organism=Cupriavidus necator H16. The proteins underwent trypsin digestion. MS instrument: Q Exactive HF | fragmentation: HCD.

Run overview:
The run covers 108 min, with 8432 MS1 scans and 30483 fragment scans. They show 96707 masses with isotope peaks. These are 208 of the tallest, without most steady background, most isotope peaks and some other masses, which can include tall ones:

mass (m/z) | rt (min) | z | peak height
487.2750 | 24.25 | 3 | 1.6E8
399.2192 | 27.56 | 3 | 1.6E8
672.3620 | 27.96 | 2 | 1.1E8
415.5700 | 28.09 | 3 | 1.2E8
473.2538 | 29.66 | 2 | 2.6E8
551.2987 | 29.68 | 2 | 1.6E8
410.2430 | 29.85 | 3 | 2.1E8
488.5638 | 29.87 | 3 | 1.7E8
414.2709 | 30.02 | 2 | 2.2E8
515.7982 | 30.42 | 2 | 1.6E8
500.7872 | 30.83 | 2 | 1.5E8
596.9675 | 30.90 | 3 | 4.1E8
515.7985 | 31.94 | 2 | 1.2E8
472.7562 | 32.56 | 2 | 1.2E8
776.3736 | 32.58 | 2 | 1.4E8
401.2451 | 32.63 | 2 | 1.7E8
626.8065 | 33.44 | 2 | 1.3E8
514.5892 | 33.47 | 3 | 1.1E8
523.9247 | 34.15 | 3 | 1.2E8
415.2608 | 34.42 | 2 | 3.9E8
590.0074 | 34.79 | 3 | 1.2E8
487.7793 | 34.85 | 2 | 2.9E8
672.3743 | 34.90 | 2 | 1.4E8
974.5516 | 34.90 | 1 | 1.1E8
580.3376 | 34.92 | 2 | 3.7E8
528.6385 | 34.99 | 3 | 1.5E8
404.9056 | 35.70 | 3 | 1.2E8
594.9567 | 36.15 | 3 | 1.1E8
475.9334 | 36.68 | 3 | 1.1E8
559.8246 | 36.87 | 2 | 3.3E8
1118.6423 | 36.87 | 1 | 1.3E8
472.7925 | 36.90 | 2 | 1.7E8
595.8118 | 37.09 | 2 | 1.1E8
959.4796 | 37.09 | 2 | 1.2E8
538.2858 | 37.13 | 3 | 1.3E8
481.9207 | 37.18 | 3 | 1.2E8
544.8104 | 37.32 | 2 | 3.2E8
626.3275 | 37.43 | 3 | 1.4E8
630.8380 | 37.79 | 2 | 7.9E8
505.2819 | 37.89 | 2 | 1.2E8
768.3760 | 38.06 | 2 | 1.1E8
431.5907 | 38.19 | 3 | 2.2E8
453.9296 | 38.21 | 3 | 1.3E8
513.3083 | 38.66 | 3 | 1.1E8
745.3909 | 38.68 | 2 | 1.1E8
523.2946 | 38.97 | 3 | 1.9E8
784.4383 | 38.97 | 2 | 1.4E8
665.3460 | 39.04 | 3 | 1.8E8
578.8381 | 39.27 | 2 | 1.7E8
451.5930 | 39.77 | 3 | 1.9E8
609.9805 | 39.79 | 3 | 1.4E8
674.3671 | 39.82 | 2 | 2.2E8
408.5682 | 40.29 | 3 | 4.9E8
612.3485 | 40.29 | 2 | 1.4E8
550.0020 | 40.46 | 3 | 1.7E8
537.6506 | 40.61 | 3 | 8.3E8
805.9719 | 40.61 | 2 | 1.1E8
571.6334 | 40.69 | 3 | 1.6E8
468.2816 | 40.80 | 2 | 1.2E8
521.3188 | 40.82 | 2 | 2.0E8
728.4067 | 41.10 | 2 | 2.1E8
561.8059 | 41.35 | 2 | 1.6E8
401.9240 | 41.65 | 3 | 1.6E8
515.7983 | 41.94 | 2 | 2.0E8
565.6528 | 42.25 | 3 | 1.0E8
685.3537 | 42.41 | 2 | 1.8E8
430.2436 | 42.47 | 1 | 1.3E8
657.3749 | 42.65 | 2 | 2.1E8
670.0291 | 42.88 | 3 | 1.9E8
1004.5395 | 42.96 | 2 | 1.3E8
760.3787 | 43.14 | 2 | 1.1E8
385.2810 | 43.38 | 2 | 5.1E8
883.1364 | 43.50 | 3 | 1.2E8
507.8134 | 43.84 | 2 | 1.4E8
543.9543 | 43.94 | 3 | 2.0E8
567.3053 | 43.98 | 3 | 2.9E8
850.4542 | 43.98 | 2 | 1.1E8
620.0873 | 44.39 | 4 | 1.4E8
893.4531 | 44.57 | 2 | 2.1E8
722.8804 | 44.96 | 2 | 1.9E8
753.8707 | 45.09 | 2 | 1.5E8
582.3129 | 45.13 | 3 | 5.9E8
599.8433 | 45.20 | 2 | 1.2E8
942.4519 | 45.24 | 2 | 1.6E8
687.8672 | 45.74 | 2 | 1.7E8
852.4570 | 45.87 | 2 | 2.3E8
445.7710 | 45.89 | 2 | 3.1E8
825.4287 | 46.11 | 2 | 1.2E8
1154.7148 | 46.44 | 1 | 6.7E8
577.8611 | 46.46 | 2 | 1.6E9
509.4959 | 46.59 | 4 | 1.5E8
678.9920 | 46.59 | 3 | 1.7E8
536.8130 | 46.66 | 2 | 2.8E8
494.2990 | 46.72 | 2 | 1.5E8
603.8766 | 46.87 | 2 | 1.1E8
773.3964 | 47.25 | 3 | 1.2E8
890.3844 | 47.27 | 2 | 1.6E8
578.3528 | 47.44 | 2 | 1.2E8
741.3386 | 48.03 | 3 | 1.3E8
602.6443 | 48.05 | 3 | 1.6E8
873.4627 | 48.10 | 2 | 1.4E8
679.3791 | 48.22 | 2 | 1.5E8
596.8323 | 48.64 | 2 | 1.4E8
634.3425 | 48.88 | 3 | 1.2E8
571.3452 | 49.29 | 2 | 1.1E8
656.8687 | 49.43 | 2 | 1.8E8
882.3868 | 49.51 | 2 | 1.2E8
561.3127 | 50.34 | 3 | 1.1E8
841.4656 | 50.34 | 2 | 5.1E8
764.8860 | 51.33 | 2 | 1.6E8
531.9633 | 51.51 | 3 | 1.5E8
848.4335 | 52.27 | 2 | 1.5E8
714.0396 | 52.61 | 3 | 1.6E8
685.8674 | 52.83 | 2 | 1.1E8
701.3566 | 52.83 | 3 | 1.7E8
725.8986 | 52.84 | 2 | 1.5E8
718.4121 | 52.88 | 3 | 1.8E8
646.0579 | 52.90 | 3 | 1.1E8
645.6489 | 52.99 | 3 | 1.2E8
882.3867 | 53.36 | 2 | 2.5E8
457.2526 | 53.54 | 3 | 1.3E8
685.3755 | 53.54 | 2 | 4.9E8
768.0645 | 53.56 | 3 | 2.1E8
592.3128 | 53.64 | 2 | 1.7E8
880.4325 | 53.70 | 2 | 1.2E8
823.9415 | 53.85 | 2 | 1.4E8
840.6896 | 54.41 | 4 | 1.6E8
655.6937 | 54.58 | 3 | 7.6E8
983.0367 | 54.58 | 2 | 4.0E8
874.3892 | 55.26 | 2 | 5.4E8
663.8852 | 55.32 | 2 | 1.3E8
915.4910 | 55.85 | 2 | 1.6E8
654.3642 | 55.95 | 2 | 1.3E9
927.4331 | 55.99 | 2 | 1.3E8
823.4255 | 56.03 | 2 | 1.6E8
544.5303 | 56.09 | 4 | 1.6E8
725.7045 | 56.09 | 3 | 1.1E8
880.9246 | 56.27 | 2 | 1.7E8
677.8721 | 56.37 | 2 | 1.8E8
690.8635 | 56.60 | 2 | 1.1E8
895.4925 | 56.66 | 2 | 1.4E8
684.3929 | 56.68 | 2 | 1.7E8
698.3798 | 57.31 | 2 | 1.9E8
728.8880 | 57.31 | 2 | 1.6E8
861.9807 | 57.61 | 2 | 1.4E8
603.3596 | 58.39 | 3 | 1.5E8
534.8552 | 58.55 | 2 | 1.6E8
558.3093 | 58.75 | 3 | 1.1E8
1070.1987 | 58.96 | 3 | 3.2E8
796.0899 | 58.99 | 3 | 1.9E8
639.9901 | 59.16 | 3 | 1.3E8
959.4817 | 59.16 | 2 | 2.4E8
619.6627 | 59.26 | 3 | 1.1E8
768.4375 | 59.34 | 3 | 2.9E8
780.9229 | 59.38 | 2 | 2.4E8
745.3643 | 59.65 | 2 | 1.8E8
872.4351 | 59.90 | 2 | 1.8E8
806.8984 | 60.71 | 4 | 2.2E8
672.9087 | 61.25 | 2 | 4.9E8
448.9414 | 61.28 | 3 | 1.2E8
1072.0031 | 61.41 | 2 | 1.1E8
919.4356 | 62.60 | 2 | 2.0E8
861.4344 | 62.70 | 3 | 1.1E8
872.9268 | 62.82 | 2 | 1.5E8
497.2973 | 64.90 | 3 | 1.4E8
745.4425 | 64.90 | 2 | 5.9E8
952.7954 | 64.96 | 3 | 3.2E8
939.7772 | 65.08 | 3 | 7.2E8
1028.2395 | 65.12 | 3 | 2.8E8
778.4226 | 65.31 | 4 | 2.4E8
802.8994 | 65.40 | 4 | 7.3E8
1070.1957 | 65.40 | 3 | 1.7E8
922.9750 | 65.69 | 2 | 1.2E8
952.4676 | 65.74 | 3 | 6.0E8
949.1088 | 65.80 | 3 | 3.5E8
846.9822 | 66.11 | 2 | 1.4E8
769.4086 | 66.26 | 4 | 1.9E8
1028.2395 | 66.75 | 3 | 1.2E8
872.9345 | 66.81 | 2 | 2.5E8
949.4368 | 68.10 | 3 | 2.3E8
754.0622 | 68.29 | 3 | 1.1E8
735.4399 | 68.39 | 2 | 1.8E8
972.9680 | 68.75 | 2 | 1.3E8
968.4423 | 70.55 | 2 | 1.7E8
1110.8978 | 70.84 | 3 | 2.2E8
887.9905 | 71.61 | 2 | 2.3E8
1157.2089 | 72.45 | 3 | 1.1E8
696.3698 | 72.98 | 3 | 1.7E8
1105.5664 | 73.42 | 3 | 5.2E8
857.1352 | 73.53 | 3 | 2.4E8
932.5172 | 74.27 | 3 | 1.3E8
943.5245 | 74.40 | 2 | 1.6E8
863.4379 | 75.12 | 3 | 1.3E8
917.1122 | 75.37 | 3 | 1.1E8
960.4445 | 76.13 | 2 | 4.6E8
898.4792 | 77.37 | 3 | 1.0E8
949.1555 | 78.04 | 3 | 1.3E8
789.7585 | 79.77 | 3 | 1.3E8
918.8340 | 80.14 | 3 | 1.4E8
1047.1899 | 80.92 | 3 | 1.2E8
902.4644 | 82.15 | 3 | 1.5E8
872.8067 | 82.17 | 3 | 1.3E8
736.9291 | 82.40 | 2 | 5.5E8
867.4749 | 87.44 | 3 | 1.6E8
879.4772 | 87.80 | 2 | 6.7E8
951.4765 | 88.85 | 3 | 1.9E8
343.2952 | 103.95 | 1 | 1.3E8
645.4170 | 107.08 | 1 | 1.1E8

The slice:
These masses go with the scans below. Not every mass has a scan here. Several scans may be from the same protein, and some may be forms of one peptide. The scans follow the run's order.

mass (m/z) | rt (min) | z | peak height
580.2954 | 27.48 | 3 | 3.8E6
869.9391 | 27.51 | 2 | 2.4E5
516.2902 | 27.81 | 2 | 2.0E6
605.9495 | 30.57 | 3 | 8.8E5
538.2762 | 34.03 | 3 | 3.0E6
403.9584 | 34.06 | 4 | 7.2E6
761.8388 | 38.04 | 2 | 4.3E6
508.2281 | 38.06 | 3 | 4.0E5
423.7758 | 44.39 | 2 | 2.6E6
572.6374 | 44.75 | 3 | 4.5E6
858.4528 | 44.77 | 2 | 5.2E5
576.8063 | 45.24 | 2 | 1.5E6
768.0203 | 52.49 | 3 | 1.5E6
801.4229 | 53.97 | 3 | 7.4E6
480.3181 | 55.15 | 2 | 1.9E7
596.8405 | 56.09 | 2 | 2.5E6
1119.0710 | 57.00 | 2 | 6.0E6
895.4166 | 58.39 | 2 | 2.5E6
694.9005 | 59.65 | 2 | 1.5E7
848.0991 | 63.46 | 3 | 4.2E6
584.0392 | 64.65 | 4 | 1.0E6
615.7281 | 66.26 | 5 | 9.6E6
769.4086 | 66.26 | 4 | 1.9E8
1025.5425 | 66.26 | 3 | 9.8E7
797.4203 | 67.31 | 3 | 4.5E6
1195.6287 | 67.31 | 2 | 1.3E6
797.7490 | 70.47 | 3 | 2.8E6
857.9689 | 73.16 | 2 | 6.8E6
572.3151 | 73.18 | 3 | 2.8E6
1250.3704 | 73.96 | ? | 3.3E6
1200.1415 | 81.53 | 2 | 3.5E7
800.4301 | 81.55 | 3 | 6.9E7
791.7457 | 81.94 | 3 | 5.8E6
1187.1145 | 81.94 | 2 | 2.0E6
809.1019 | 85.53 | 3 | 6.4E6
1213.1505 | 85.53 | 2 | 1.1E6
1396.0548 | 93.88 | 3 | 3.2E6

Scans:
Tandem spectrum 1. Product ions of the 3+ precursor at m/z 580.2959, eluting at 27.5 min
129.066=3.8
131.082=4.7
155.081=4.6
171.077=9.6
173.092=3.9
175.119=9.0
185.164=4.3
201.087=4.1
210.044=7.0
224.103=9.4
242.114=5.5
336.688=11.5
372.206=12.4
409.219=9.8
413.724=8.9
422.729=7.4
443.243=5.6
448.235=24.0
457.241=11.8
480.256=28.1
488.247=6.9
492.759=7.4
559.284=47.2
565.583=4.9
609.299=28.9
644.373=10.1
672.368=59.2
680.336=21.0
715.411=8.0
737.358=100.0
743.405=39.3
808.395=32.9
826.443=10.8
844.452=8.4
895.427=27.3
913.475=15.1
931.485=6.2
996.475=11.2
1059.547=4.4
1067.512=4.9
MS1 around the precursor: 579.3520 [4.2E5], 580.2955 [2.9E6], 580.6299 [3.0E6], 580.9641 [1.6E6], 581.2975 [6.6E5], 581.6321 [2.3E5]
Best candidate: RTTEAIATSAGAEASFR (prob. 99%)
From: Amidohydrolase (abgB, Q0KBN3)
Marked peaks: 129.066 = internal AG | 155.081 = internal AT-H2O | 173.092 = internal AT | 175.119 = y1 | 201.087 = internal EA | 336.688 = b6^2+ | 372.206 = b7^2+ | 409.219 = y3 | 413.724 = b8-H2O^2+ | 422.729 = b8^2+ | 457.241 = b9-H2O^2+ | 480.256 = y4 | 488.247 = b4 | 492.759 = b10-H2O^2+ | 559.284 = b5 | 609.299 = y5 | 644.373 = a6 | 672.368 = b6 | 680.336 = y6 | 715.411 = a7 | 737.358 = y7 | 743.405 = b7 | 808.395 = y8 | 826.443 = b8-H2O | 844.452 = b8 | 895.427 = y9 | 913.475 = b9-H2O | 931.485 = b9 | 996.475 = y10 | 1059.547 = b11 | 1067.512 = y11

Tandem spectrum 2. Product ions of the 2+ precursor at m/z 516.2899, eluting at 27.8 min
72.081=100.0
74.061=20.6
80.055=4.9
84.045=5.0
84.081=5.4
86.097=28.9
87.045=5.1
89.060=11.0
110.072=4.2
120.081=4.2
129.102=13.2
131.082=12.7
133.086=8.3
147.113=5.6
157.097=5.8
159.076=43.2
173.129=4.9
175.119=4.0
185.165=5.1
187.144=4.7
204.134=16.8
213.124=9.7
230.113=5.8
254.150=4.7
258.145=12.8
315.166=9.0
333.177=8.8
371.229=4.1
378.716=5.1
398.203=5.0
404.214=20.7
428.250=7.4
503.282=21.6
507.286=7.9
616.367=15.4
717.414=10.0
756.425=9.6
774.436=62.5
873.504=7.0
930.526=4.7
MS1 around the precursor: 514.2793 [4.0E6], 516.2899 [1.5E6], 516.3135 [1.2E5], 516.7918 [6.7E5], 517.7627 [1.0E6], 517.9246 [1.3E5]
Best candidate: TGVGTIVAEGK (prob. 99%)
From: CoA transferase subunit A (H16_A1331, Q0KC00)
Marked peaks: 72.081 = imm V | 74.061 = a1 | 84.045 = imm E-H2O | 84.081 = imm K-NH3 | 86.097 = imm L/I | 129.102 = y1-H2O | 131.082 = a2 | 147.113 = y1 | 157.097 = internal GV | 159.076 = b2 | 204.134 = y2 | 258.145 = b3 | 315.166 = b4 | 333.177 = y3 | 371.229 = internal VGTI | 378.716 = y8-H2O^2+ | 398.203 = b5-H2O | 404.214 = y4 | 428.250 = y9-H2O^2+ | 503.282 = y5 | 507.286 = parent-H2O^2+ | 616.367 = y6 | 717.414 = y7 | 756.425 = y8-H2O | 774.436 = y8 | 873.504 = y9 | 930.526 = y10

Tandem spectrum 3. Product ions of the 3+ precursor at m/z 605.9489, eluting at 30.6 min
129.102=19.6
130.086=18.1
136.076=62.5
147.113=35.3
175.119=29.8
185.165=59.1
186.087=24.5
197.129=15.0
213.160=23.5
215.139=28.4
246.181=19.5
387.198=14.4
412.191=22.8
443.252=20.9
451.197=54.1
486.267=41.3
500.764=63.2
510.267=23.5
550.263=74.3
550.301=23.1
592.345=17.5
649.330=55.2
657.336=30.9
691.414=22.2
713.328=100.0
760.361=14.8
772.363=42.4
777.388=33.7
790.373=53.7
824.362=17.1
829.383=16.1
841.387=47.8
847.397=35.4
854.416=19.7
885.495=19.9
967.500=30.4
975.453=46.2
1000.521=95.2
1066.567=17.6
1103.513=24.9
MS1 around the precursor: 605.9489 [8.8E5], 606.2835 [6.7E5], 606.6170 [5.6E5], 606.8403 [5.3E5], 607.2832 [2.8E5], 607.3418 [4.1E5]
Best candidate: EIREFDGQQYVM(+15.99)ER (prob. 99%)
From: CoA transferase subunit A (H16_A1331, Q0KC00)
Marked peaks: 136.076 = imm Y | 175.119 = y1 | 186.087 = internal GQ | 215.139 = a2 | 387.198 = y3-CH4SO | 412.191 = y6-H2O^2+ | 451.197 = y3 | 486.267 = y4-CH4SO | 510.267 = b4-H2O | 550.263 = y4 | 649.330 = y5-CH4SO | 657.336 = b5-H2O | 713.328 = y5 | 772.363 = b6-H2O | 777.388 = y6-CH4SO | 790.373 = b6 | 824.362 = y6-NH3 | 829.383 = b7-H2O | 841.387 = y6 | 847.397 = b7 | 975.453 = b8 | 1103.513 = b9

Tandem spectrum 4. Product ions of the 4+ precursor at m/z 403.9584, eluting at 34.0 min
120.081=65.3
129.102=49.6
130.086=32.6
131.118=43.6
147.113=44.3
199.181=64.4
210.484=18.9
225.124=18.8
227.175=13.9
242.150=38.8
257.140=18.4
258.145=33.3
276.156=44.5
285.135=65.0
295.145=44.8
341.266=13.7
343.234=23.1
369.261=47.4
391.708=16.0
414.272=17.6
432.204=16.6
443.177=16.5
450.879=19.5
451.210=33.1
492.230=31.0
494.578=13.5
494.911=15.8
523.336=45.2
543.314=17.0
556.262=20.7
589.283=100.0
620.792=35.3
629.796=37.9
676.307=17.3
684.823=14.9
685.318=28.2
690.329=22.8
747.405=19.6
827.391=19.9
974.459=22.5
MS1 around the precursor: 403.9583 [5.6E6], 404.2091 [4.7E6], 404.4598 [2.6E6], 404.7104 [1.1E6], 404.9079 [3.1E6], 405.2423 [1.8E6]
Best candidate: LLQFHFHTPSEEK (prob. 99%)
From: carbonic anhydrase (caa, Q0JYI9)
Marked peaks: 120.081 = imm F | 129.102 = y1-H2O | 130.086 = y1-NH3 | 147.113 = y1 | 199.181 = a2 | 227.175 = b2 | 242.150 = internal LQ | 257.140 = internal FH-CO | 258.145 = y2-H2O | 276.156 = y2 | 285.135 = internal FH | 295.145 = y5^2+ | 432.204 = internal FHF | 443.177 = internal PSEE | 492.230 = y4 | 556.262 = y9^2+ | 589.283 = y5 | 620.792 = y10-H2O^2+ | 629.796 = y10^2+ | 684.823 = y11-H2O^2+ | 685.318 = y11-NH3^2+ | 690.329 = y6 | 827.391 = y7 | 974.459 = y8

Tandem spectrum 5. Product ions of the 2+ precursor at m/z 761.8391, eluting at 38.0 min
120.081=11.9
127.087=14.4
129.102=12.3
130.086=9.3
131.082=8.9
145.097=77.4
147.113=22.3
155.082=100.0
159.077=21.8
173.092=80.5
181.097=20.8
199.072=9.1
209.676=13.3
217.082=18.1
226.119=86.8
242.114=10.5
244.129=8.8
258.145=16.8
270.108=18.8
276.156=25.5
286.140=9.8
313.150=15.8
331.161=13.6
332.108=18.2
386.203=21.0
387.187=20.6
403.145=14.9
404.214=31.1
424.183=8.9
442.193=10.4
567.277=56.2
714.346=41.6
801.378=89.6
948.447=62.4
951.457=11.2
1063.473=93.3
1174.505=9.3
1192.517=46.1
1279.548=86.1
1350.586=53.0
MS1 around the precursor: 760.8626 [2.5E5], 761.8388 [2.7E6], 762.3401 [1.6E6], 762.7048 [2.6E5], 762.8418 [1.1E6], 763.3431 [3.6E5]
Best candidate: ATASEDFSFYQEK (prob. 99%)
From: Amidohydrolase (abgB, Q0KBN3)
Marked peaks: 120.081 = imm F | 129.102 = y1-H2O | 130.086 = y1-NH3 | 131.082 = internal AS-CO | 145.097 = a2 | 147.113 = y1 | 155.082 = b2-H2O | 159.077 = internal AS | 173.092 = b2 | 199.072 = internal SE-H2O | 217.082 = internal SE | 226.119 = b3-H2O | 244.129 = b3 | 258.145 = y2-H2O | 276.156 = y2 | 313.150 = b4-H2O | 331.161 = b4 | 332.108 = internal SED | 386.203 = y3-H2O | 387.187 = y3-NH3 | 403.145 = internal ASED | 404.214 = y3 | 442.193 = b5-H2O | 567.277 = y4 | 714.346 = y5 | 801.378 = y6 | 948.447 = y7 | 1063.473 = y8 | 1174.505 = y9-H2O | 1192.517 = y9 | 1279.548 = y10 | 1350.586 = y11

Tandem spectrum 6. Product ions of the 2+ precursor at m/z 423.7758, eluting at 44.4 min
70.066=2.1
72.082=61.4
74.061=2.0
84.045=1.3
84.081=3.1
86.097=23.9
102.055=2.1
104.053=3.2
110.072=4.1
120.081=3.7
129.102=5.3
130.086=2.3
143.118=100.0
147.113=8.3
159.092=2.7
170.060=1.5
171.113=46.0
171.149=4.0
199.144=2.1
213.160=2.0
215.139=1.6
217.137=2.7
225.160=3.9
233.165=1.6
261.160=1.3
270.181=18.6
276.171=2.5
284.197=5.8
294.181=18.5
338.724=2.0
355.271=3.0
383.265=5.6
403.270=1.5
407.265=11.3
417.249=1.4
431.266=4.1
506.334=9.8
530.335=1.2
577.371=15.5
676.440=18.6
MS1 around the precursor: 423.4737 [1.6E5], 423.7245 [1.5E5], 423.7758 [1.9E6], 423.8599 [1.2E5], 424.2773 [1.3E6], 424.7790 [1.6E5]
Best candidate: AVVAVLFK (prob. 99%)
From: carbonic anhydrase (caa, Q0JYI9)
Marked peaks: 72.082 = imm V | 84.081 = imm K-NH3 | 86.097 = imm L/I | 120.081 = imm F | 129.102 = y1-H2O | 130.086 = y1-NH3 | 143.118 = a2 | 147.113 = y1 | 171.113 = b2 | 171.149 = internal VV-CO | 199.144 = internal VV | 213.160 = internal VL | 233.165 = internal LF-CO | 261.160 = internal LF | 270.181 = b3 | 276.171 = y2-H2O | 284.197 = internal AVL | 294.181 = y2 | 338.724 = y6^2+ | 383.265 = internal VAVL | 407.265 = y3 | 431.266 = internal AVLF | 506.334 = y4 | 577.371 = y5 | 676.440 = y6

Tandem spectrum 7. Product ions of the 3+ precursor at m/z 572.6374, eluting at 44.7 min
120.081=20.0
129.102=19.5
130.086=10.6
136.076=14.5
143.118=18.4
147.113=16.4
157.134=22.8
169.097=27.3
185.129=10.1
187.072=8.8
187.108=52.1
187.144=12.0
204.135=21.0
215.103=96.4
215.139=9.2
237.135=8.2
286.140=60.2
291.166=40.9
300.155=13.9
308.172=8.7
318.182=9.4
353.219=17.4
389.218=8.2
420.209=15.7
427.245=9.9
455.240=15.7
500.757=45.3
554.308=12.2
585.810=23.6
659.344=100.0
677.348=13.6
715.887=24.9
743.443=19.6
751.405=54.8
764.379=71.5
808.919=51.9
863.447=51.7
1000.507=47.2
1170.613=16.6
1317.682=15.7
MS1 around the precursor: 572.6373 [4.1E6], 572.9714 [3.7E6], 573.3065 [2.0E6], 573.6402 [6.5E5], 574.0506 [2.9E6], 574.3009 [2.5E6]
Best candidate: VDAIFGLHVSSGIESGK (prob. 99%)
From: Amidohydrolase (abgB, Q0KBN3)
Marked peaks: 120.081 = imm F | 129.102 = y1-H2O | 130.086 = y1-NH3 | 147.113 = y1 | 157.134 = internal AI-CO | 185.129 = internal AI | 187.072 = internal DA | 187.108 = a2 | 204.135 = y2 | 215.103 = b2 | 237.135 = internal HV | 286.140 = b3 | 291.166 = y3 | 300.155 = internal DAI | 308.172 = internal GLH | 318.182 = internal IFG | 389.218 = internal AIFG | 420.209 = y4 | 455.240 = internal FGLH | 500.757 = y10^2+ | 585.810 = y12^2+ | 659.344 = y13^2+ | 677.348 = y7 | 715.887 = y14^2+ | 751.405 = y15^2+ | 764.379 = y8 | 808.919 = y16^2+ | 863.447 = y9 | 1000.507 = y10 | 1170.613 = y12 | 1317.682 = y13

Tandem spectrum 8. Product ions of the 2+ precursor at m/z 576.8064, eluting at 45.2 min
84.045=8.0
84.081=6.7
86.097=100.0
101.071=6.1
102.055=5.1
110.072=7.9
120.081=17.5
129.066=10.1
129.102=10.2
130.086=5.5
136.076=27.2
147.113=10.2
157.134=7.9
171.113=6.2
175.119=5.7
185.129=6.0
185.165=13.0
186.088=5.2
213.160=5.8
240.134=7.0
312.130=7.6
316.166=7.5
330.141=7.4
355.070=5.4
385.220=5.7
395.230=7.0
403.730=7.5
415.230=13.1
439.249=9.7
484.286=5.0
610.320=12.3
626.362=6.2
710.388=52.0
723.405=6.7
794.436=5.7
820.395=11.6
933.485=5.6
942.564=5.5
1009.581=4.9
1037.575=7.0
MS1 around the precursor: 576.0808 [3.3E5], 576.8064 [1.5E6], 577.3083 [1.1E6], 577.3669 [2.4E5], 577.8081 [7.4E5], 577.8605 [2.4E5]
Best candidate: AGGSGIPAFFTK (prob. 99%)
From: CoA transferase subunit A (H16_A1331, Q0KC00)
Marked peaks: 84.081 = imm K-NH3 | 86.097 = imm L/I | 101.071 = a2 | 120.081 = imm F | 129.066 = b2 | 129.102 = y1-H2O | 130.086 = y1-NH3 | 147.113 = y1 | 171.113 = internal GI | 186.088 = b3 | 312.130 = b5-H2O | 316.166 = internal PAF | 330.141 = b5 | 395.230 = y3 | 403.730 = y7-NH3^2+ | 710.388 = y6

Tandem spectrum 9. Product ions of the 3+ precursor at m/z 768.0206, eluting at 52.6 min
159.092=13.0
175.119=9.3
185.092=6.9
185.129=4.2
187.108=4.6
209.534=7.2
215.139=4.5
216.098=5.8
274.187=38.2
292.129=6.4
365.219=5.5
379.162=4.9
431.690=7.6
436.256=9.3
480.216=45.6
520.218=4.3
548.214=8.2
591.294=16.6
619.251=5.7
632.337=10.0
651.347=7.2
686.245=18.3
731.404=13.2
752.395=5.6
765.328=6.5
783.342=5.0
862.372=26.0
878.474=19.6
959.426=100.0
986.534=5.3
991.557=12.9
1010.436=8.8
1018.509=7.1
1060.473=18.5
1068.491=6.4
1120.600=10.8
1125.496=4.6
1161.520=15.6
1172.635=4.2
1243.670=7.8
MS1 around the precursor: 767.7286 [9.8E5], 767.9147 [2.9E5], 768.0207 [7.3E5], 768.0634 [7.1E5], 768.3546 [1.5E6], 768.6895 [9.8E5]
Best candidate: QSYWAFTGSLTTPPC(+57.02)SEDVR (prob. 99%)
From: carbonic anhydrase (caa, Q0JYI9)
Marked peaks: 159.092 = imm W | 175.119 = y1 | 215.139 = internal LT | 216.098 = b2 | 274.187 = y2 | 379.162 = b3 | 431.690 = y7^2+ | 480.216 = y8^2+ | 548.214 = b4-NH3 | 619.251 = b5-NH3 | 686.245 = internal PPC(+57.02)SED | 783.342 = b6 | 862.372 = y7 | 959.426 = y8 | 1010.436 = b9-H2O | 1060.473 = y9 | 1161.520 = y10

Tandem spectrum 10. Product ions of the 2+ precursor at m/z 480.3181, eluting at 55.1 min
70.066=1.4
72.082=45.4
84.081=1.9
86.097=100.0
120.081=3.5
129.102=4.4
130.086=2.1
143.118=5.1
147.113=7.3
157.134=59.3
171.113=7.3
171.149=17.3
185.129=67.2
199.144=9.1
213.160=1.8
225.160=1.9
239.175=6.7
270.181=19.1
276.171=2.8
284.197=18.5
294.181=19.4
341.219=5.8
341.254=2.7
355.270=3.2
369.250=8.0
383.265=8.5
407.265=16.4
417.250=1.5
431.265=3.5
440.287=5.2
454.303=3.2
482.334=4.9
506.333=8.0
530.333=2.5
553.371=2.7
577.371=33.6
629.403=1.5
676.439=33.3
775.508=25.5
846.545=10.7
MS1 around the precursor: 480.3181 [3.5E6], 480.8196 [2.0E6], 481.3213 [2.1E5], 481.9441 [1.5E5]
Relative to scan 6, the neutral mass is about 113.08 Da heavier. The peaks in common include that scan's y1, y2, y3, y4, y5 and y6. Shifted by that mass: scan 6's b2 to 284.197 (b3 here), b3 to 383.265 (b4 here).
Best candidate: LAVVAVLFK (prob. 99%)
From: carbonic anhydrase (caa, Q0JYI9)
Marked peaks: 72.082 = imm V | 84.081 = imm K-NH3 | 86.097 = imm L/I | 120.081 = imm F | 129.102 = y1-H2O | 130.086 = y1-NH3 | 143.118 = internal AV-CO | 147.113 = y1 | 157.134 = a2 | 171.113 = internal AV | 171.149 = internal VV-CO | 185.129 = b2 | 199.144 = internal VV | 213.160 = internal VL | 270.181 = internal AVV | 276.171 = y2-H2O | 284.197 = b3 | 294.181 = y2 | 341.219 = internal AVVA | 355.270 = a4 | 369.250 = internal VVAV | 383.265 = b4 | 407.265 = y3 | 431.265 = internal AVLF | 454.303 = b5 | 506.333 = y4 | 553.371 = b6 | 577.371 = y5 | 676.439 = y6 | 775.508 = y7 | 846.545 = y8

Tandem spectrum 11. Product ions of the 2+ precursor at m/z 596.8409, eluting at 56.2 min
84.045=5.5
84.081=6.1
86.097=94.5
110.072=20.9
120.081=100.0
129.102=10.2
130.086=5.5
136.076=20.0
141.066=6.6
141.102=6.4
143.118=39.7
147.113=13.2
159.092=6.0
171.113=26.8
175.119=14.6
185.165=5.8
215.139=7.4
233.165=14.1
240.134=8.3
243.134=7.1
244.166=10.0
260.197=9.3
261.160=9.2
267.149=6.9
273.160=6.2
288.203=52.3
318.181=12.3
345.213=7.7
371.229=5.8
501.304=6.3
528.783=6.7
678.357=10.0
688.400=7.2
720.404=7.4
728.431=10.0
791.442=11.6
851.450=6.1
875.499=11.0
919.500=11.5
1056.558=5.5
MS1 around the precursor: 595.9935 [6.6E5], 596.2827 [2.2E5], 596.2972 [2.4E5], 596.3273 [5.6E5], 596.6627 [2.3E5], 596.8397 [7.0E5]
Best candidate: GLFFNLGVTPK (prob. 99%)
From: Amidohydrolase (abgB, Q0KBN3)
Marked peaks: 84.081 = imm K-NH3 | 86.097 = imm L/I | 120.081 = imm F | 129.102 = y1-H2O | 130.086 = y1-NH3 | 143.118 = a2 | 147.113 = y1 | 171.113 = b2 | 233.165 = internal LF-CO | 244.166 = y2 | 261.160 = internal LF | 318.181 = b3 | 345.213 = y3 | 371.229 = internal LGVT | 501.304 = y5 | 728.431 = y7 | 875.499 = y8

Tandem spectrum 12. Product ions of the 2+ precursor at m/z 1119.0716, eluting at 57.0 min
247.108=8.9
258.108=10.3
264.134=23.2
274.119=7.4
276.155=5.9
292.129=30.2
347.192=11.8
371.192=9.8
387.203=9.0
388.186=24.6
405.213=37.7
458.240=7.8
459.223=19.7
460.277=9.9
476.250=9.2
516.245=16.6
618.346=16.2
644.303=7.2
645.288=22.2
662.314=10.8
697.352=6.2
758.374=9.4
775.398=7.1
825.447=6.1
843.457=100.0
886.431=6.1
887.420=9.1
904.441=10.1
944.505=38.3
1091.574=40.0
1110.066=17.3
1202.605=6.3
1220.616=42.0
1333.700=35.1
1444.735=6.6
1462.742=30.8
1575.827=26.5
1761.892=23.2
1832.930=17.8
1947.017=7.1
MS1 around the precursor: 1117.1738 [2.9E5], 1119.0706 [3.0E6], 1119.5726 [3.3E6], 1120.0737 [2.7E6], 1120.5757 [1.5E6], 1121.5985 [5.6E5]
Best candidate: QYLAGELELEFTPQGTLAEK (prob. 99%)
From: CoA transferase subunit A (H16_A1331, Q0KC00)
Marked peaks: 258.108 = internal AGE | 264.134 = a2 | 274.119 = b2-H2O | 276.155 = y2 | 292.129 = b2 | 347.192 = y3 | 371.192 = internal LAGE | 387.203 = b3-H2O | 388.186 = b3-NH3 | 405.213 = b3 | 458.240 = b4-H2O | 459.223 = b4-NH3 | 460.277 = y4 | 476.250 = b4 | 516.245 = b5-NH3 | 618.346 = y6 | 644.303 = b6-H2O | 645.288 = b6-NH3 | 662.314 = b6 | 758.374 = b7-NH3 | 775.398 = b7 | 825.447 = y8-H2O | 843.457 = y8 | 886.431 = b8-H2O | 887.420 = b8-NH3 | 904.441 = b8 | 944.505 = y9 | 1091.574 = y10 | 1110.066 = parent-H2O^2+ | 1202.605 = y11-H2O | 1220.616 = y11 | 1333.700 = y12 | 1444.735 = y13-H2O | 1462.742 = y13 | 1575.827 = y14 | 1761.892 = y16 | 1832.930 = y17

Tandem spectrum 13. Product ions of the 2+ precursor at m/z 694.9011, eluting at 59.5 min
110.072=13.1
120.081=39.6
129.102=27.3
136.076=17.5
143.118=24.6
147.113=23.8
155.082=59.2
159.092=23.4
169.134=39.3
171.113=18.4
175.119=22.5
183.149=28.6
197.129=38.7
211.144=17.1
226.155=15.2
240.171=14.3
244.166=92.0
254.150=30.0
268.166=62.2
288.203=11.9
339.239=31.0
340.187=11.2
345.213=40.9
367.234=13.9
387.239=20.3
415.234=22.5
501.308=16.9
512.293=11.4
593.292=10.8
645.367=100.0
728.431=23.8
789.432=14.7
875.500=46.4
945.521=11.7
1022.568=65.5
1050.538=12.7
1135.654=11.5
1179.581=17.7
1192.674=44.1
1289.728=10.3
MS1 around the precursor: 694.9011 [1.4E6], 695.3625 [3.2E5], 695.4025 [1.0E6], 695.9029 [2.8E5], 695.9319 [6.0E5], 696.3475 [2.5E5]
Relative to scan 11, this peptide measures about 196.12 Da heavier. Recurring here: that scan's y1, y2, y3, y5, y7 and y8. Shifted by that mass: scan 11's b2 to 367.234 (b4 here).
Best candidate: VPGLFFNLGVTPK (prob. 99%)
From: Amidohydrolase (abgB, Q0KBN3)
Marked peaks: 120.081 = imm F | 129.102 = y1-H2O | 143.118 = internal GL-CO | 147.113 = y1 | 155.082 = internal PG | 169.134 = a2 | 171.113 = internal GL | 197.129 = b2 | 226.155 = a3 | 244.166 = y2 | 254.150 = b3 | 268.166 = internal PGL | 339.239 = a4 | 345.213 = y3 | 367.234 = b4 | 415.234 = internal PGLF | 501.308 = y5 | 645.367 = y12^2+ | 728.431 = y7 | 875.500 = y8 | 945.521 = b9 | 1022.568 = y9 | 1135.654 = y10 | 1192.674 = y11 | 1289.728 = y12

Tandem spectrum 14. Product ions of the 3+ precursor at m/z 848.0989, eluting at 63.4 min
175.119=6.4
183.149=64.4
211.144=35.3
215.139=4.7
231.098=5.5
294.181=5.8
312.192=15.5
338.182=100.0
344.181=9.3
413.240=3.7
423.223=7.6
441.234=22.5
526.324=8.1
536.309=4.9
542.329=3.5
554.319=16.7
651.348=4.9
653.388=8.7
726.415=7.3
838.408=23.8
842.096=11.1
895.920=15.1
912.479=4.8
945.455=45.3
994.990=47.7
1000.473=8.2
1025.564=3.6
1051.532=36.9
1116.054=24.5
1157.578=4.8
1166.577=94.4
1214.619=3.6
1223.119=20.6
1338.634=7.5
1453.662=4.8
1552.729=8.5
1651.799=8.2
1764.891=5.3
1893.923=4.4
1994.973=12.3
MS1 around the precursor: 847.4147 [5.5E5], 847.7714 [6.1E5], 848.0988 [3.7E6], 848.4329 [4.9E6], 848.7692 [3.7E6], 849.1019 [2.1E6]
Best candidate: PLTELVVDYIRNEGYEVVDYR (prob. 99%)
From: Maleate isomerase (maiA, Q0KD52)
Marked peaks: 175.119 = y1 | 183.149 = a2 | 211.144 = b2 | 215.139 = internal LT | 231.098 = internal TE | 294.181 = b3-H2O | 312.192 = b3 | 338.182 = y2 | 344.181 = internal LTE | 413.240 = a4 | 423.223 = b4-H2O | 441.234 = b4 | 526.324 = a5 | 536.309 = b5-H2O | 554.319 = b5 | 651.348 = y5 | 653.388 = b6 | 838.408 = y13^2+ | 842.096 = parent-H2O^3+ | 895.920 = y14^2+ | 945.455 = y15^2+ | 994.990 = y16^2+ | 1000.473 = y8 | 1051.532 = y17^2+ | 1116.054 = y18^2+ | 1157.578 = y19-H2O^2+ | 1166.577 = y19^2+ | 1223.119 = y20^2+

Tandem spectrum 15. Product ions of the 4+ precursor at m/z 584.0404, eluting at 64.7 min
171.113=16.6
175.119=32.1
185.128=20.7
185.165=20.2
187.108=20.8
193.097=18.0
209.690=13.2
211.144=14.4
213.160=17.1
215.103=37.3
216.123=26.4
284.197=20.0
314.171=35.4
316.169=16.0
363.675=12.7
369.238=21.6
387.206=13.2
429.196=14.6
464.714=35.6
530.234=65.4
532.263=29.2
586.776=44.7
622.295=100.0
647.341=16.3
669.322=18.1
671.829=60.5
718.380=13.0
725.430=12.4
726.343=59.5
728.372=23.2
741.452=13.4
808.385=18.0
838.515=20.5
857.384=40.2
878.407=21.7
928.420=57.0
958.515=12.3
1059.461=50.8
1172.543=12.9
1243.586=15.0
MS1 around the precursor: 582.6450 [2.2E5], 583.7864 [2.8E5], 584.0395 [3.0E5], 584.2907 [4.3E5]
Best candidate: VDVLGYAC(+57.02)LVAIMAMGHGYHR (prob. 99%)
From: Maleate isomerase (maiA, Q0KD52)
Marked peaks: 171.113 = internal LG | 175.119 = y1 | 185.128 = internal AI | 185.165 = internal VL-CO | 187.108 = a2 | 213.160 = internal VL | 215.103 = b2 | 284.197 = internal LVA | 314.171 = b3 | 316.169 = internal AIM | 363.675 = y6^2+ | 387.206 = internal AIMA | 429.196 = y7^2+ | 464.714 = y8^2+ | 530.234 = y9^2+ | 532.263 = y4 | 586.776 = y10^2+ | 622.295 = y11^2+ | 647.341 = b6 | 669.322 = y5 | 671.829 = y12^2+ | 718.380 = b7 | 726.343 = y6 | 728.372 = y13^2+ | 808.385 = y14^2+ | 857.384 = y7 | 878.407 = b8 | 928.420 = y8 | 1059.461 = y9 | 1172.543 = y10 | 1243.586 = y11

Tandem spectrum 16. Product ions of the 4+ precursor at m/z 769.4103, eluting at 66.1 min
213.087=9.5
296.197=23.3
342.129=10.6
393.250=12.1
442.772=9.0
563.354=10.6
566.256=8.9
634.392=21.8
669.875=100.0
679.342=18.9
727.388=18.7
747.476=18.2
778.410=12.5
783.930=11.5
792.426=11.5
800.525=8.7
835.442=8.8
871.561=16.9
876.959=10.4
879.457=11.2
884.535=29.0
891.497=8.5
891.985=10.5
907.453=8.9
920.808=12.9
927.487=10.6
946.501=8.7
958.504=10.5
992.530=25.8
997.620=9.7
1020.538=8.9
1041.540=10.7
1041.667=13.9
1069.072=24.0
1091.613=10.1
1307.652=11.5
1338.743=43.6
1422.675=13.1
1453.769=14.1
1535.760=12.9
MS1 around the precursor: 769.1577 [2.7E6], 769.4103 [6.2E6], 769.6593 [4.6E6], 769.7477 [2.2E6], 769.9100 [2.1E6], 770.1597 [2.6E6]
Best candidate: VTIAEVEHIVETGELDPDEIHLAGIFVK picked at isotope +1 (prob. 99%)
From: CoA transferase subunit A (H16_A1331, Q0KC00)
Marked peaks: 213.087 = internal DP | 296.197 = b3-H2O | 342.129 = internal PDE | 393.250 = y3 | 442.772 = y8^2+ | 563.354 = y5 | 634.392 = y6 | 669.875 = y12^2+ | 727.388 = y13^2+ | 747.476 = y7 | 783.930 = y14^2+ | 876.959 = y16^2+ | 879.457 = b8 | 884.535 = y8 | 920.808 = y25^3+ | 927.487 = y17^2+ | 958.504 = y26^3+ | 997.620 = y9 | 1041.540 = y19^2+ | 1091.613 = b10 | 1338.743 = y12 | 1453.769 = y13

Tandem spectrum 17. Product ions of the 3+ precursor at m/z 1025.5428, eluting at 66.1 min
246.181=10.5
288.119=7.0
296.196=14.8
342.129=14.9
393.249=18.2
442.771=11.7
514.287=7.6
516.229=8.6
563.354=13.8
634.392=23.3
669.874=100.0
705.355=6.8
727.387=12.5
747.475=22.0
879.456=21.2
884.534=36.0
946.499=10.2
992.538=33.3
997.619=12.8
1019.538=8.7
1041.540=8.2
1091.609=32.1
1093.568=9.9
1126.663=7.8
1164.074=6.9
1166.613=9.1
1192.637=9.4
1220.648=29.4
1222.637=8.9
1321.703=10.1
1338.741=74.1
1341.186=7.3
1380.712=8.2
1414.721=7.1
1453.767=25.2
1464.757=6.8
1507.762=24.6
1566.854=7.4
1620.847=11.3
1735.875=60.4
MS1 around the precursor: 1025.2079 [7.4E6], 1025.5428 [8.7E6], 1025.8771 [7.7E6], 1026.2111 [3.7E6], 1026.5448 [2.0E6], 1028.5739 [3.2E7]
Best candidate: VTIAEVEHIVETGELDPDEIHLAGIFVK picked at isotope +1 (prob. 99%)
From: CoA transferase subunit A (H16_A1331, Q0KC00)
Marked peaks: 246.181 = y2 | 288.119 = internal ETG | 296.196 = b3-H2O | 342.129 = internal PDE | 393.249 = y3 | 442.771 = y8^2+ | 514.287 = b5 | 563.354 = y5 | 634.392 = y6 | 669.874 = y12^2+ | 705.355 = internal PDEIHL | 727.387 = y13^2+ | 747.475 = y7 | 879.456 = b8 | 884.534 = y8 | 992.538 = b9 | 997.619 = y9 | 1019.538 = parent-NH3^3+ | 1041.540 = y19^2+ | 1091.609 = b10 | 1126.663 = y10 | 1164.074 = b21^2+ | 1166.613 = y21^2+ | 1220.648 = b11 | 1321.703 = b12 | 1338.741 = y12 | 1341.186 = b25^2+ | 1380.712 = y25^2+ | 1414.721 = b26^2+ | 1453.767 = y13 | 1507.762 = b14 | 1566.854 = y14 | 1620.847 = b15 | 1735.875 = b16

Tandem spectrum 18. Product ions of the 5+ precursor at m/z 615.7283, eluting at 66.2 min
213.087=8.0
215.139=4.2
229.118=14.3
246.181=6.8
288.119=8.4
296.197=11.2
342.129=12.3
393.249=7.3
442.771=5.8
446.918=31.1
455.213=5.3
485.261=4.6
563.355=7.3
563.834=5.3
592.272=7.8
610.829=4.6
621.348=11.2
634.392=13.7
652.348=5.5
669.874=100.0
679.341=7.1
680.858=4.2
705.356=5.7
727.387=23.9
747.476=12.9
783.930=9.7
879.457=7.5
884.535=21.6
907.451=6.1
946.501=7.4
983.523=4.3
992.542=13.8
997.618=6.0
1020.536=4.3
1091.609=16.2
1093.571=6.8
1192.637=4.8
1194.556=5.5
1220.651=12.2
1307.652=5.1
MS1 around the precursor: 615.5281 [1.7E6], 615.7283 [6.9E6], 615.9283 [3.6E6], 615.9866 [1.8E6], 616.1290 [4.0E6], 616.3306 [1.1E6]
Best candidate: VTIAEVEHIVETGELDPDEIHLAGIFVK picked at isotope +1 (prob. 99%)
From: CoA transferase subunit A (H16_A1331, Q0KC00)
Marked peaks: 213.087 = internal DP | 215.139 = internal TI | 229.118 = internal EV | 246.181 = y2 | 288.119 = internal ETG | 296.197 = b3-H2O | 342.129 = internal PDE | 393.249 = y3 | 442.771 = y8^2+ | 446.918 = y12^3+ | 455.213 = internal ELDP | 485.261 = y13^3+ | 563.355 = y5 | 563.834 = y10^2+ | 592.272 = internal PDEIH | 610.829 = b11^2+ | 621.348 = y11^2+ | 634.392 = y6 | 652.348 = b12-H2O^2+ | 669.874 = y12^2+ | 680.858 = b13-H2O^2+ | 705.356 = internal PDEIHL | 727.387 = y13^2+ | 747.476 = y7 | 783.930 = y14^2+ | 879.457 = b8 | 884.535 = y8 | 992.542 = b9 | 997.618 = y9 | 1091.609 = b10 | 1220.651 = b11

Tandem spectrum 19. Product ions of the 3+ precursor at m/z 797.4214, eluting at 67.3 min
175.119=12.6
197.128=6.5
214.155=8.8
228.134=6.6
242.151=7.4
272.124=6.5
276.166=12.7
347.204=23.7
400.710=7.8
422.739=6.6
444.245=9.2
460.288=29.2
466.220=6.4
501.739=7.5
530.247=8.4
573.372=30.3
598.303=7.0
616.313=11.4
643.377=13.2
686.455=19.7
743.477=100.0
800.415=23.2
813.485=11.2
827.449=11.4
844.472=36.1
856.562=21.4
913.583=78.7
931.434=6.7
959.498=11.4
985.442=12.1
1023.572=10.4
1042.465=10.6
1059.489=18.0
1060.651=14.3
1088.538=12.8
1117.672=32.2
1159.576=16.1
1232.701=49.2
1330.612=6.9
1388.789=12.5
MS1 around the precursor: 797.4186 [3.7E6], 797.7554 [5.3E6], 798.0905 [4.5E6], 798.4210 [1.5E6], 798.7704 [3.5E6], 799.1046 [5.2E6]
Best candidate: QLTC(+57.02)ISNNAGVDGFGLGLLLATR (prob. 99%)
From: CoA transferase subunit A (H16_A1331, Q0KC00)
Marked peaks: 175.119 = y1 | 214.155 = a2 | 228.134 = internal AGV | 242.151 = b2 | 272.124 = internal GVD | 276.166 = y2 | 347.204 = y3 | 460.288 = y4 | 573.372 = y5 | 598.303 = b5-H2O | 616.313 = b5 | 686.455 = y6 | 743.477 = y7 | 856.562 = y8 | 913.583 = y9 | 931.434 = b8 | 985.442 = b9-NH3 | 1042.465 = b10-NH3 | 1059.489 = b10 | 1060.651 = y10 | 1117.672 = y11 | 1232.701 = y12 | 1330.612 = b13 | 1388.789 = y14

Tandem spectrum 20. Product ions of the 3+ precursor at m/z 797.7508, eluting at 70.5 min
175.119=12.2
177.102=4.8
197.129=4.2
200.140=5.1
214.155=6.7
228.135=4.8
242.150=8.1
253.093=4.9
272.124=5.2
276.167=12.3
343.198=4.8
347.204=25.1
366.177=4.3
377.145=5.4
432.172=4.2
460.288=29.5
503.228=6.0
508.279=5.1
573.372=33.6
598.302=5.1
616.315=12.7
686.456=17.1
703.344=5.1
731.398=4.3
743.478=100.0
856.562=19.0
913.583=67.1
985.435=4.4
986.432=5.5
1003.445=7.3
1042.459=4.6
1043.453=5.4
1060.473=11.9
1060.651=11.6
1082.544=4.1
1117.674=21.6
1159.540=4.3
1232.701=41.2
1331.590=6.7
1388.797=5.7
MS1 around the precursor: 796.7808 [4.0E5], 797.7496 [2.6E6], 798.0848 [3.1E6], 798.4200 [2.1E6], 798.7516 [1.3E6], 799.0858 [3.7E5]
Relative to scan 19, this peptide measures about 0.99 Da heavier. Shared peaks include scan 19's y6, y7, y8, y9, y10, y11, y12 and y14. Moved by the same mass: scan 19's b10 to 1060.473, b13 to 1331.590.
Best candidate: QLTC(+57.02)ISN(+0.98)NAGVDGFGLGLLLATR (prob. 60%); or QLTC(+57.02)ISNN(+0.98)AGVDGFGLGLLLATR (prob. 35%)
Positional isomers that this scan does not fully resolve.
From: CoA transferase subunit A (H16_A1331, Q0KC00)
Marked peaks under the best match: 175.119 = y1 | 214.155 = a2 | 228.135 = internal AGV | 242.150 = b2 | 272.124 = internal GVD | 276.167 = y2 | 343.198 = b3 | 347.204 = y3 | 377.145 = internal DGFG | 460.288 = y4 | 503.228 = b4 | 573.372 = y5 | 598.302 = b5-H2O | 616.315 = b5 | 686.456 = y6 | 703.344 = b6 | 743.478 = y7 | 856.562 = y8 | 913.583 = y9 | 985.435 = b9-H2O | 986.432 = b9-NH3 | 1003.445 = b9 | 1042.459 = b10-H2O | 1043.453 = b10-NH3 | 1060.473 = b10 | 1060.651 = y10 | 1117.674 = y11 | 1159.540 = b11 | 1232.701 = y12 | 1331.590 = b13 | 1388.797 = y14

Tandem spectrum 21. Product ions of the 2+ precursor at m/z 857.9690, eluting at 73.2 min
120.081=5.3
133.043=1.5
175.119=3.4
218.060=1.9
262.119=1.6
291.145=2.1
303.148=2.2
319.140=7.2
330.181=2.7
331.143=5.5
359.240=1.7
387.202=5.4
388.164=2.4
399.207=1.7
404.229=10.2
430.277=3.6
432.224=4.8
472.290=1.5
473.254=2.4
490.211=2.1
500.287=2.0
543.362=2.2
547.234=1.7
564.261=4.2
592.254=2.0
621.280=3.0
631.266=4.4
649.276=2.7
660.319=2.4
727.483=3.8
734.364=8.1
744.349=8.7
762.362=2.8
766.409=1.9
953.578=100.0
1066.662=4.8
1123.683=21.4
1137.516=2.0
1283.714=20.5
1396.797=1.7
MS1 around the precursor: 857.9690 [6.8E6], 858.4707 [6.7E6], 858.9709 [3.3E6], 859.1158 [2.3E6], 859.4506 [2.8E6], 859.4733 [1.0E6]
Best candidate: GGFGLC(+57.02)GIPEALIAALR (prob. 99%)
From: CoA transferase subunit A (H16_A1331, Q0KC00)
Marked peaks: 120.081 = imm F | 133.043 = imm C(cam) | 175.119 = y1 | 218.060 = internal C(+57.02)G | 262.119 = b3 | 291.145 = a4 | 319.140 = b4 | 331.143 = internal GLC(+57.02) | 359.240 = y3 | 388.164 = internal GLC(+57.02)G | 404.229 = a5 | 430.277 = y4 | 432.224 = b5 | 543.362 = y5 | 564.261 = a6 | 592.254 = b6 | 621.280 = a7 | 631.266 = b7-H2O | 649.276 = b7 | 727.483 = y7 | 734.364 = a8 | 744.349 = b8-H2O | 762.362 = b8 | 953.578 = y9 | 1066.662 = y10 | 1123.683 = y11 | 1283.714 = y12 | 1396.797 = y13

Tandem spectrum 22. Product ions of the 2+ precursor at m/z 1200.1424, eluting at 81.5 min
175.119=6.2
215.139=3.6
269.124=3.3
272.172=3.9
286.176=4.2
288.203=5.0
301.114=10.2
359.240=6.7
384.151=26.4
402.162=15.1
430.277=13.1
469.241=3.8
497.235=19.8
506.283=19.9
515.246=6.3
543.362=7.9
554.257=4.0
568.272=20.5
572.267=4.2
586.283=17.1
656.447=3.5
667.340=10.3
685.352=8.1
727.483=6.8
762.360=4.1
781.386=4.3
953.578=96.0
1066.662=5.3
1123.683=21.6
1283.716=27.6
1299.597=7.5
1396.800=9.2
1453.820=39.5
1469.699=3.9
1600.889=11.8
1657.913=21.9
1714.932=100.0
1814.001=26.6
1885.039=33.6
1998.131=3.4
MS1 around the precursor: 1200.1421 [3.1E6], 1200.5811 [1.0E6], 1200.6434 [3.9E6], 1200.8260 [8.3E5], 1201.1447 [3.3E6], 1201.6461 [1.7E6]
Against scan 21, this peptide measures about 684.35 Da heavier. Shared peaks include scan 21's y4, y5, y7, y9, y10, y11, y12 and y13.
Best candidate: DGQTIAVGGFGLC(+57.02)GIPEALIAALR (prob. 99%)
From: CoA transferase subunit A (H16_A1331, Q0KC00)
Marked peaks: 175.119 = y1 | 215.139 = internal TI | 286.176 = internal TIA | 288.203 = y2 | 301.114 = b3 | 359.240 = y3 | 384.151 = b4-H2O | 402.162 = b4 | 430.277 = y4 | 497.235 = b5-H2O | 515.246 = b5 | 543.362 = y5 | 568.272 = b6-H2O | 586.283 = b6 | 656.447 = y6 | 667.340 = b7-H2O | 685.352 = b7 | 727.483 = y7 | 781.386 = b9-H2O | 953.578 = y9 | 1066.662 = y10 | 1123.683 = y11 | 1283.716 = y12 | 1396.800 = y13 | 1453.820 = y14 | 1600.889 = y15 | 1657.913 = y16 | 1714.932 = y17 | 1814.001 = y18 | 1885.039 = y19 | 1998.131 = y20

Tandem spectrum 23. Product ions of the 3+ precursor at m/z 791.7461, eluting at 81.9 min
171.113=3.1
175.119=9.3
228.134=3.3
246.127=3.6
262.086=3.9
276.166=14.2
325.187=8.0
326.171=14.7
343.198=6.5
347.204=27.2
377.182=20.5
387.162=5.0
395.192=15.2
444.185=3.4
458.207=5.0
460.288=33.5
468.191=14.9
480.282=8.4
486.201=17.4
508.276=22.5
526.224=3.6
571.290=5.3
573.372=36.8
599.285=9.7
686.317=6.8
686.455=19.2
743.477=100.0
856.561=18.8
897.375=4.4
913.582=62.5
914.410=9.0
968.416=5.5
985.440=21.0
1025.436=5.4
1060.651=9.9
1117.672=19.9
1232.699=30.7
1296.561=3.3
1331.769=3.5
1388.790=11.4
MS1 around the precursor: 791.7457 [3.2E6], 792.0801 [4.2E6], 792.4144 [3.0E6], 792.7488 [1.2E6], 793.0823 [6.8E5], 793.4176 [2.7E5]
Relative to scan 19, this peptide measures about 17.03 Da lighter. Recurring here: that scan's y6, y7, y8, y9, y10, y11, y12 and y14. Shifted by that mass: that scan's b5 to 599.285, b8 to 914.410.
Best candidate: (-17.03)-QLTC(+57.02)ISNNAGVDGFGLGLLLATR (prob. 99%)
From: CoA transferase subunit A (H16_A1331, Q0KC00)
Marked peaks: 171.113 = internal GL | 175.119 = y1 | 228.134 = internal AGV | 262.086 = internal TC(+57.02) | 276.166 = y2 | 326.171 = b3 | 347.204 = y3 | 387.162 = internal SNNA | 458.207 = a4 | 460.288 = y4 | 468.191 = b4-H2O | 486.201 = b4 | 571.290 = a5 | 573.372 = y5 | 599.285 = b5 | 686.317 = b6 | 686.455 = y6 | 743.477 = y7 | 856.561 = y8 | 897.375 = b8-NH3 | 913.582 = y9 | 914.410 = b8 | 968.416 = b9-NH3 | 985.440 = b9 | 1025.436 = b10-NH3 | 1060.651 = y10 | 1117.672 = y11 | 1232.699 = y12 | 1296.561 = b13-NH3 | 1331.769 = y13 | 1388.790 = y14

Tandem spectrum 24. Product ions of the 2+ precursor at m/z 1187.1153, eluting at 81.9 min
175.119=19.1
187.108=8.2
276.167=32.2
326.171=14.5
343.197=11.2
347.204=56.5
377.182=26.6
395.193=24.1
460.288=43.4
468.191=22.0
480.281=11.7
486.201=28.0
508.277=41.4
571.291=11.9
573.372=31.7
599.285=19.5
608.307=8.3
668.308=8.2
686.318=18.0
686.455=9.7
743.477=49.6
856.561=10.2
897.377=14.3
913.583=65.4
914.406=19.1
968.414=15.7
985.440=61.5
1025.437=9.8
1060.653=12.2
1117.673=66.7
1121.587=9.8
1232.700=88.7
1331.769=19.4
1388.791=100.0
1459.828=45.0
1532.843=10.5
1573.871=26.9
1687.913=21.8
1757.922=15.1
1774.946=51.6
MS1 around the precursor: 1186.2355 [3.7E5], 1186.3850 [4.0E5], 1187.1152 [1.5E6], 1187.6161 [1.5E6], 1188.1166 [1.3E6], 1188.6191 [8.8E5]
Same neutral mass as scan 23, in a different charge state and at about the same time. The peaks in common include that scan's y7, y8, y9, y10, y11, y12, y13 and y14.
Best candidate: (-17.03)-QLTC(+57.02)ISNNAGVDGFGLGLLLATR (prob. 99%)
From: CoA transferase subunit A (H16_A1331, Q0KC00)
Marked peaks: 175.119 = y1 | 276.167 = y2 | 326.171 = b3 | 347.204 = y3 | 460.288 = y4 | 468.191 = b4-H2O | 486.201 = b4 | 571.291 = a5 | 573.372 = y5 | 599.285 = b5 | 668.308 = b6-H2O | 686.318 = b6 | 686.455 = y6 | 743.477 = y7 | 856.561 = y8 | 897.377 = b8-NH3 | 913.583 = y9 | 914.406 = b8 | 968.414 = b9-NH3 | 985.440 = b9 | 1025.437 = b10-NH3 | 1060.653 = y10 | 1117.673 = y11 | 1232.700 = y12 | 1331.769 = y13 | 1388.791 = y14 | 1459.828 = y15 | 1573.871 = y16 | 1687.913 = y17 | 1757.922 = y18-NH3 | 1774.946 = y18

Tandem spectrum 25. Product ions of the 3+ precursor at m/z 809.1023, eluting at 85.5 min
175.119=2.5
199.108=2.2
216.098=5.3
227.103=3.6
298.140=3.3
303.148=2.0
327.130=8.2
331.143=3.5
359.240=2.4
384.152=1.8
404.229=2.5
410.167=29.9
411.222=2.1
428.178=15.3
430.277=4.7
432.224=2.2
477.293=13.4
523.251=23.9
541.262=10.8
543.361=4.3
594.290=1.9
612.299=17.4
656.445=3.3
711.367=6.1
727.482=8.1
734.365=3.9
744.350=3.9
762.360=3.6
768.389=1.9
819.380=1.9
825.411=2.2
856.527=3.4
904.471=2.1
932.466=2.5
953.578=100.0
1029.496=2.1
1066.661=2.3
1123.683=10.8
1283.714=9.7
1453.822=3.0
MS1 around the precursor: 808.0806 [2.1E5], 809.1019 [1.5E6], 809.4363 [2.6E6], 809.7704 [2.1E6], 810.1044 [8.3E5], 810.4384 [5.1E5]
Against scan 22, this peptide measures about 26.01 Da heavier. Recurring here: that scan's y5, y6, y7, y9, y10, y11, y12 and y14. Shifted by that mass: scan 22's b3 to 327.130, b4 to 428.178, b5 to 541.262, b6 to 612.299, b7 to 711.367.
Best candidate: (+26.02)-DGQTIAVGGFGLC(+57.02)GIPEALIAALR (prob. 90%)
From: CoA transferase subunit A (H16_A1331, Q0KC00)
Marked peaks: 175.119 = y1 | 199.108 = internal PE-CO | 227.103 = internal PE | 298.140 = internal PEA | 327.130 = b3 | 331.143 = internal GLC(+57.02) | 359.240 = y3 | 410.167 = b4-H2O | 411.222 = internal IPEA | 428.178 = b4 | 430.277 = y4 | 477.293 = y9^2+ | 523.251 = b5-H2O | 541.262 = b5 | 543.361 = y5 | 594.290 = b6-H2O | 612.299 = b6 | 656.445 = y6 | 711.367 = b7 | 727.482 = y7 | 768.389 = b8 | 825.411 = b9 | 856.527 = y8 | 953.578 = y9 | 1029.496 = b11 | 1066.661 = y10 | 1123.683 = y11 | 1283.714 = y12 | 1453.822 = y14

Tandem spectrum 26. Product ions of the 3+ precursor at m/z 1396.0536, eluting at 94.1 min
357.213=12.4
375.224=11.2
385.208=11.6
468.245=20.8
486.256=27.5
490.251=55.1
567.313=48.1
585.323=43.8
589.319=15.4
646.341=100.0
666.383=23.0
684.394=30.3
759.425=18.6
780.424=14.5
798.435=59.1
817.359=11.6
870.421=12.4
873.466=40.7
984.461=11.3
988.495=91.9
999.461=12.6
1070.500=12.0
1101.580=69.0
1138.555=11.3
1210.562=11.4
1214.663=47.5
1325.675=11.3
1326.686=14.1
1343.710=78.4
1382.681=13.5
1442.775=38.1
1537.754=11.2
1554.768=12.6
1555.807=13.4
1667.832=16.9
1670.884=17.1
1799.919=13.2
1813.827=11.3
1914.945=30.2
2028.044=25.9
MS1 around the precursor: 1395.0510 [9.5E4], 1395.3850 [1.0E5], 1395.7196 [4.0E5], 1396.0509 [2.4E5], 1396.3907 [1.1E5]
Best candidate: no confident match

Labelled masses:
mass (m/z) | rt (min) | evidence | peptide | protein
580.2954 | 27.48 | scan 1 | RTTEAIATSAGAEASFR | abgB
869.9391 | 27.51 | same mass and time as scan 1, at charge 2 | RTTEAIATSAGAEASFR | abgB
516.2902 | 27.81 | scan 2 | TGVGTIVAEGK | CoA transferase subunit A (Q0KC00)
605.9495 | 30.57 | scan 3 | EIREFDGQQYVM(+15.99)ER | CoA transferase subunit A (Q0KC00)
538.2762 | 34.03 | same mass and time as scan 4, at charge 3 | LLQFHFHTPSEEK | caa
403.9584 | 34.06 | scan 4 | LLQFHFHTPSEEK | caa
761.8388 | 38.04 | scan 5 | ATASEDFSFYQEK | abgB
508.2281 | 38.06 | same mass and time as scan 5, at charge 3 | ATASEDFSFYQEK | abgB
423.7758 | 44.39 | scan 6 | AVVAVLFK | caa
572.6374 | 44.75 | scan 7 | VDAIFGLHVSSGIESGK | abgB
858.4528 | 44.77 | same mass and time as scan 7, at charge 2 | VDAIFGLHVSSGIESGK | abgB
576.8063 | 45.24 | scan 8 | AGGSGIPAFFTK | CoA transferase subunit A (Q0KC00)
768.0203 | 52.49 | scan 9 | QSYWAFTGSLTTPPC(+57.02)SEDVR | caa
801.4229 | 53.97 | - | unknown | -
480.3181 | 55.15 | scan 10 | LAVVAVLFK | caa
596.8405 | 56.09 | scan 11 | GLFFNLGVTPK | abgB
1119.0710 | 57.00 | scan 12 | QYLAGELELEFTPQGTLAEK | CoA transferase subunit A (Q0KC00)
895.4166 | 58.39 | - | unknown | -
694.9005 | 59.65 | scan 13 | VPGLFFNLGVTPK | abgB
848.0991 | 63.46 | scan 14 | PLTELVVDYIRNEGYEVVDYR | maiA
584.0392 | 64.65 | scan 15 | VDVLGYAC(+57.02)LVAIMAMGHGYHR | maiA
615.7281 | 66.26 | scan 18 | VTIAEVEHIVETGELDPDEIHLAGIFVK picked at isotope +1 | CoA transferase subunit A (Q0KC00)
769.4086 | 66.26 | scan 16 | VTIAEVEHIVETGELDPDEIHLAGIFVK picked at isotope +1 | CoA transferase subunit A (Q0KC00)
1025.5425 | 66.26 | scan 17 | VTIAEVEHIVETGELDPDEIHLAGIFVK picked at isotope +1 | CoA transferase subunit A (Q0KC00)
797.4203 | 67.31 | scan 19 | QLTC(+57.02)ISNNAGVDGFGLGLLLATR | CoA transferase subunit A (Q0KC00)
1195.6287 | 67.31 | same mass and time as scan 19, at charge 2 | QLTC(+57.02)ISNNAGVDGFGLGLLLATR | CoA transferase subunit A (Q0KC00)
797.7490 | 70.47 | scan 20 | QLTC(+57.02)ISN(+0.98)NAGVDGFGLGLLLATR (site uncertain) | CoA transferase subunit A (Q0KC00)
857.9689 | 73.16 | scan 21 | GGFGLC(+57.02)GIPEALIAALR | CoA transferase subunit A (Q0KC00)
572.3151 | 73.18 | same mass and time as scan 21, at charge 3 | GGFGLC(+57.02)GIPEALIAALR | CoA transferase subunit A (Q0KC00)
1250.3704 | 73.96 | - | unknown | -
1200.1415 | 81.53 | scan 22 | DGQTIAVGGFGLC(+57.02)GIPEALIAALR | CoA transferase subunit A (Q0KC00)
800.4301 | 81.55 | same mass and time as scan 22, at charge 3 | DGQTIAVGGFGLC(+57.02)GIPEALIAALR | CoA transferase subunit A (Q0KC00)
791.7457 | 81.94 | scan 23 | (-17.03)-QLTC(+57.02)ISNNAGVDGFGLGLLLATR | CoA transferase subunit A (Q0KC00)
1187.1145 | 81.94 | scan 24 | (-17.03)-QLTC(+57.02)ISNNAGVDGFGLGLLLATR | CoA transferase subunit A (Q0KC00)
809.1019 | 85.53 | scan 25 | (+26.02)-DGQTIAVGGFGLC(+57.02)GIPEALIAALR | CoA transferase subunit A (Q0KC00)
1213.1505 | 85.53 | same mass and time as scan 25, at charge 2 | (+26.02)-DGQTIAVGGFGLC(+57.02)GIPEALIAALR | CoA transferase subunit A (Q0KC00)
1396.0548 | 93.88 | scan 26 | unknown | -

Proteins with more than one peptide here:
- Scans 1, 5, 7, 11 and 13: 5 peptides of Amidohydrolase (abgB, Q0KBN3). These scans cover residues 215-231, 335-351 and 388-413 of its 455 residues.
- Scans 2, 3, 8, 12, 16, 17, 18, 19, 20, 21, 22, 23, 24 and 25: 8 peptides of CoA transferase subunit A (H16_A1331, Q0KC00). These scans cover residues 18-41, 47-69, 88-107, 110-146 and 185-212 of its 233 residues.
- Scans 4, 6, 9 and 10: 4 peptides of carbonic anhydrase (caa, Q0JYI9). These scans cover residues 109-121, 142-150 and 189-208 of its 249 residues.
- Scans 14 and 15: 2 peptides of Maleate isomerase (maiA, Q0KD52). These scans cover residues 73-93 and 140-160 of its 250 residues.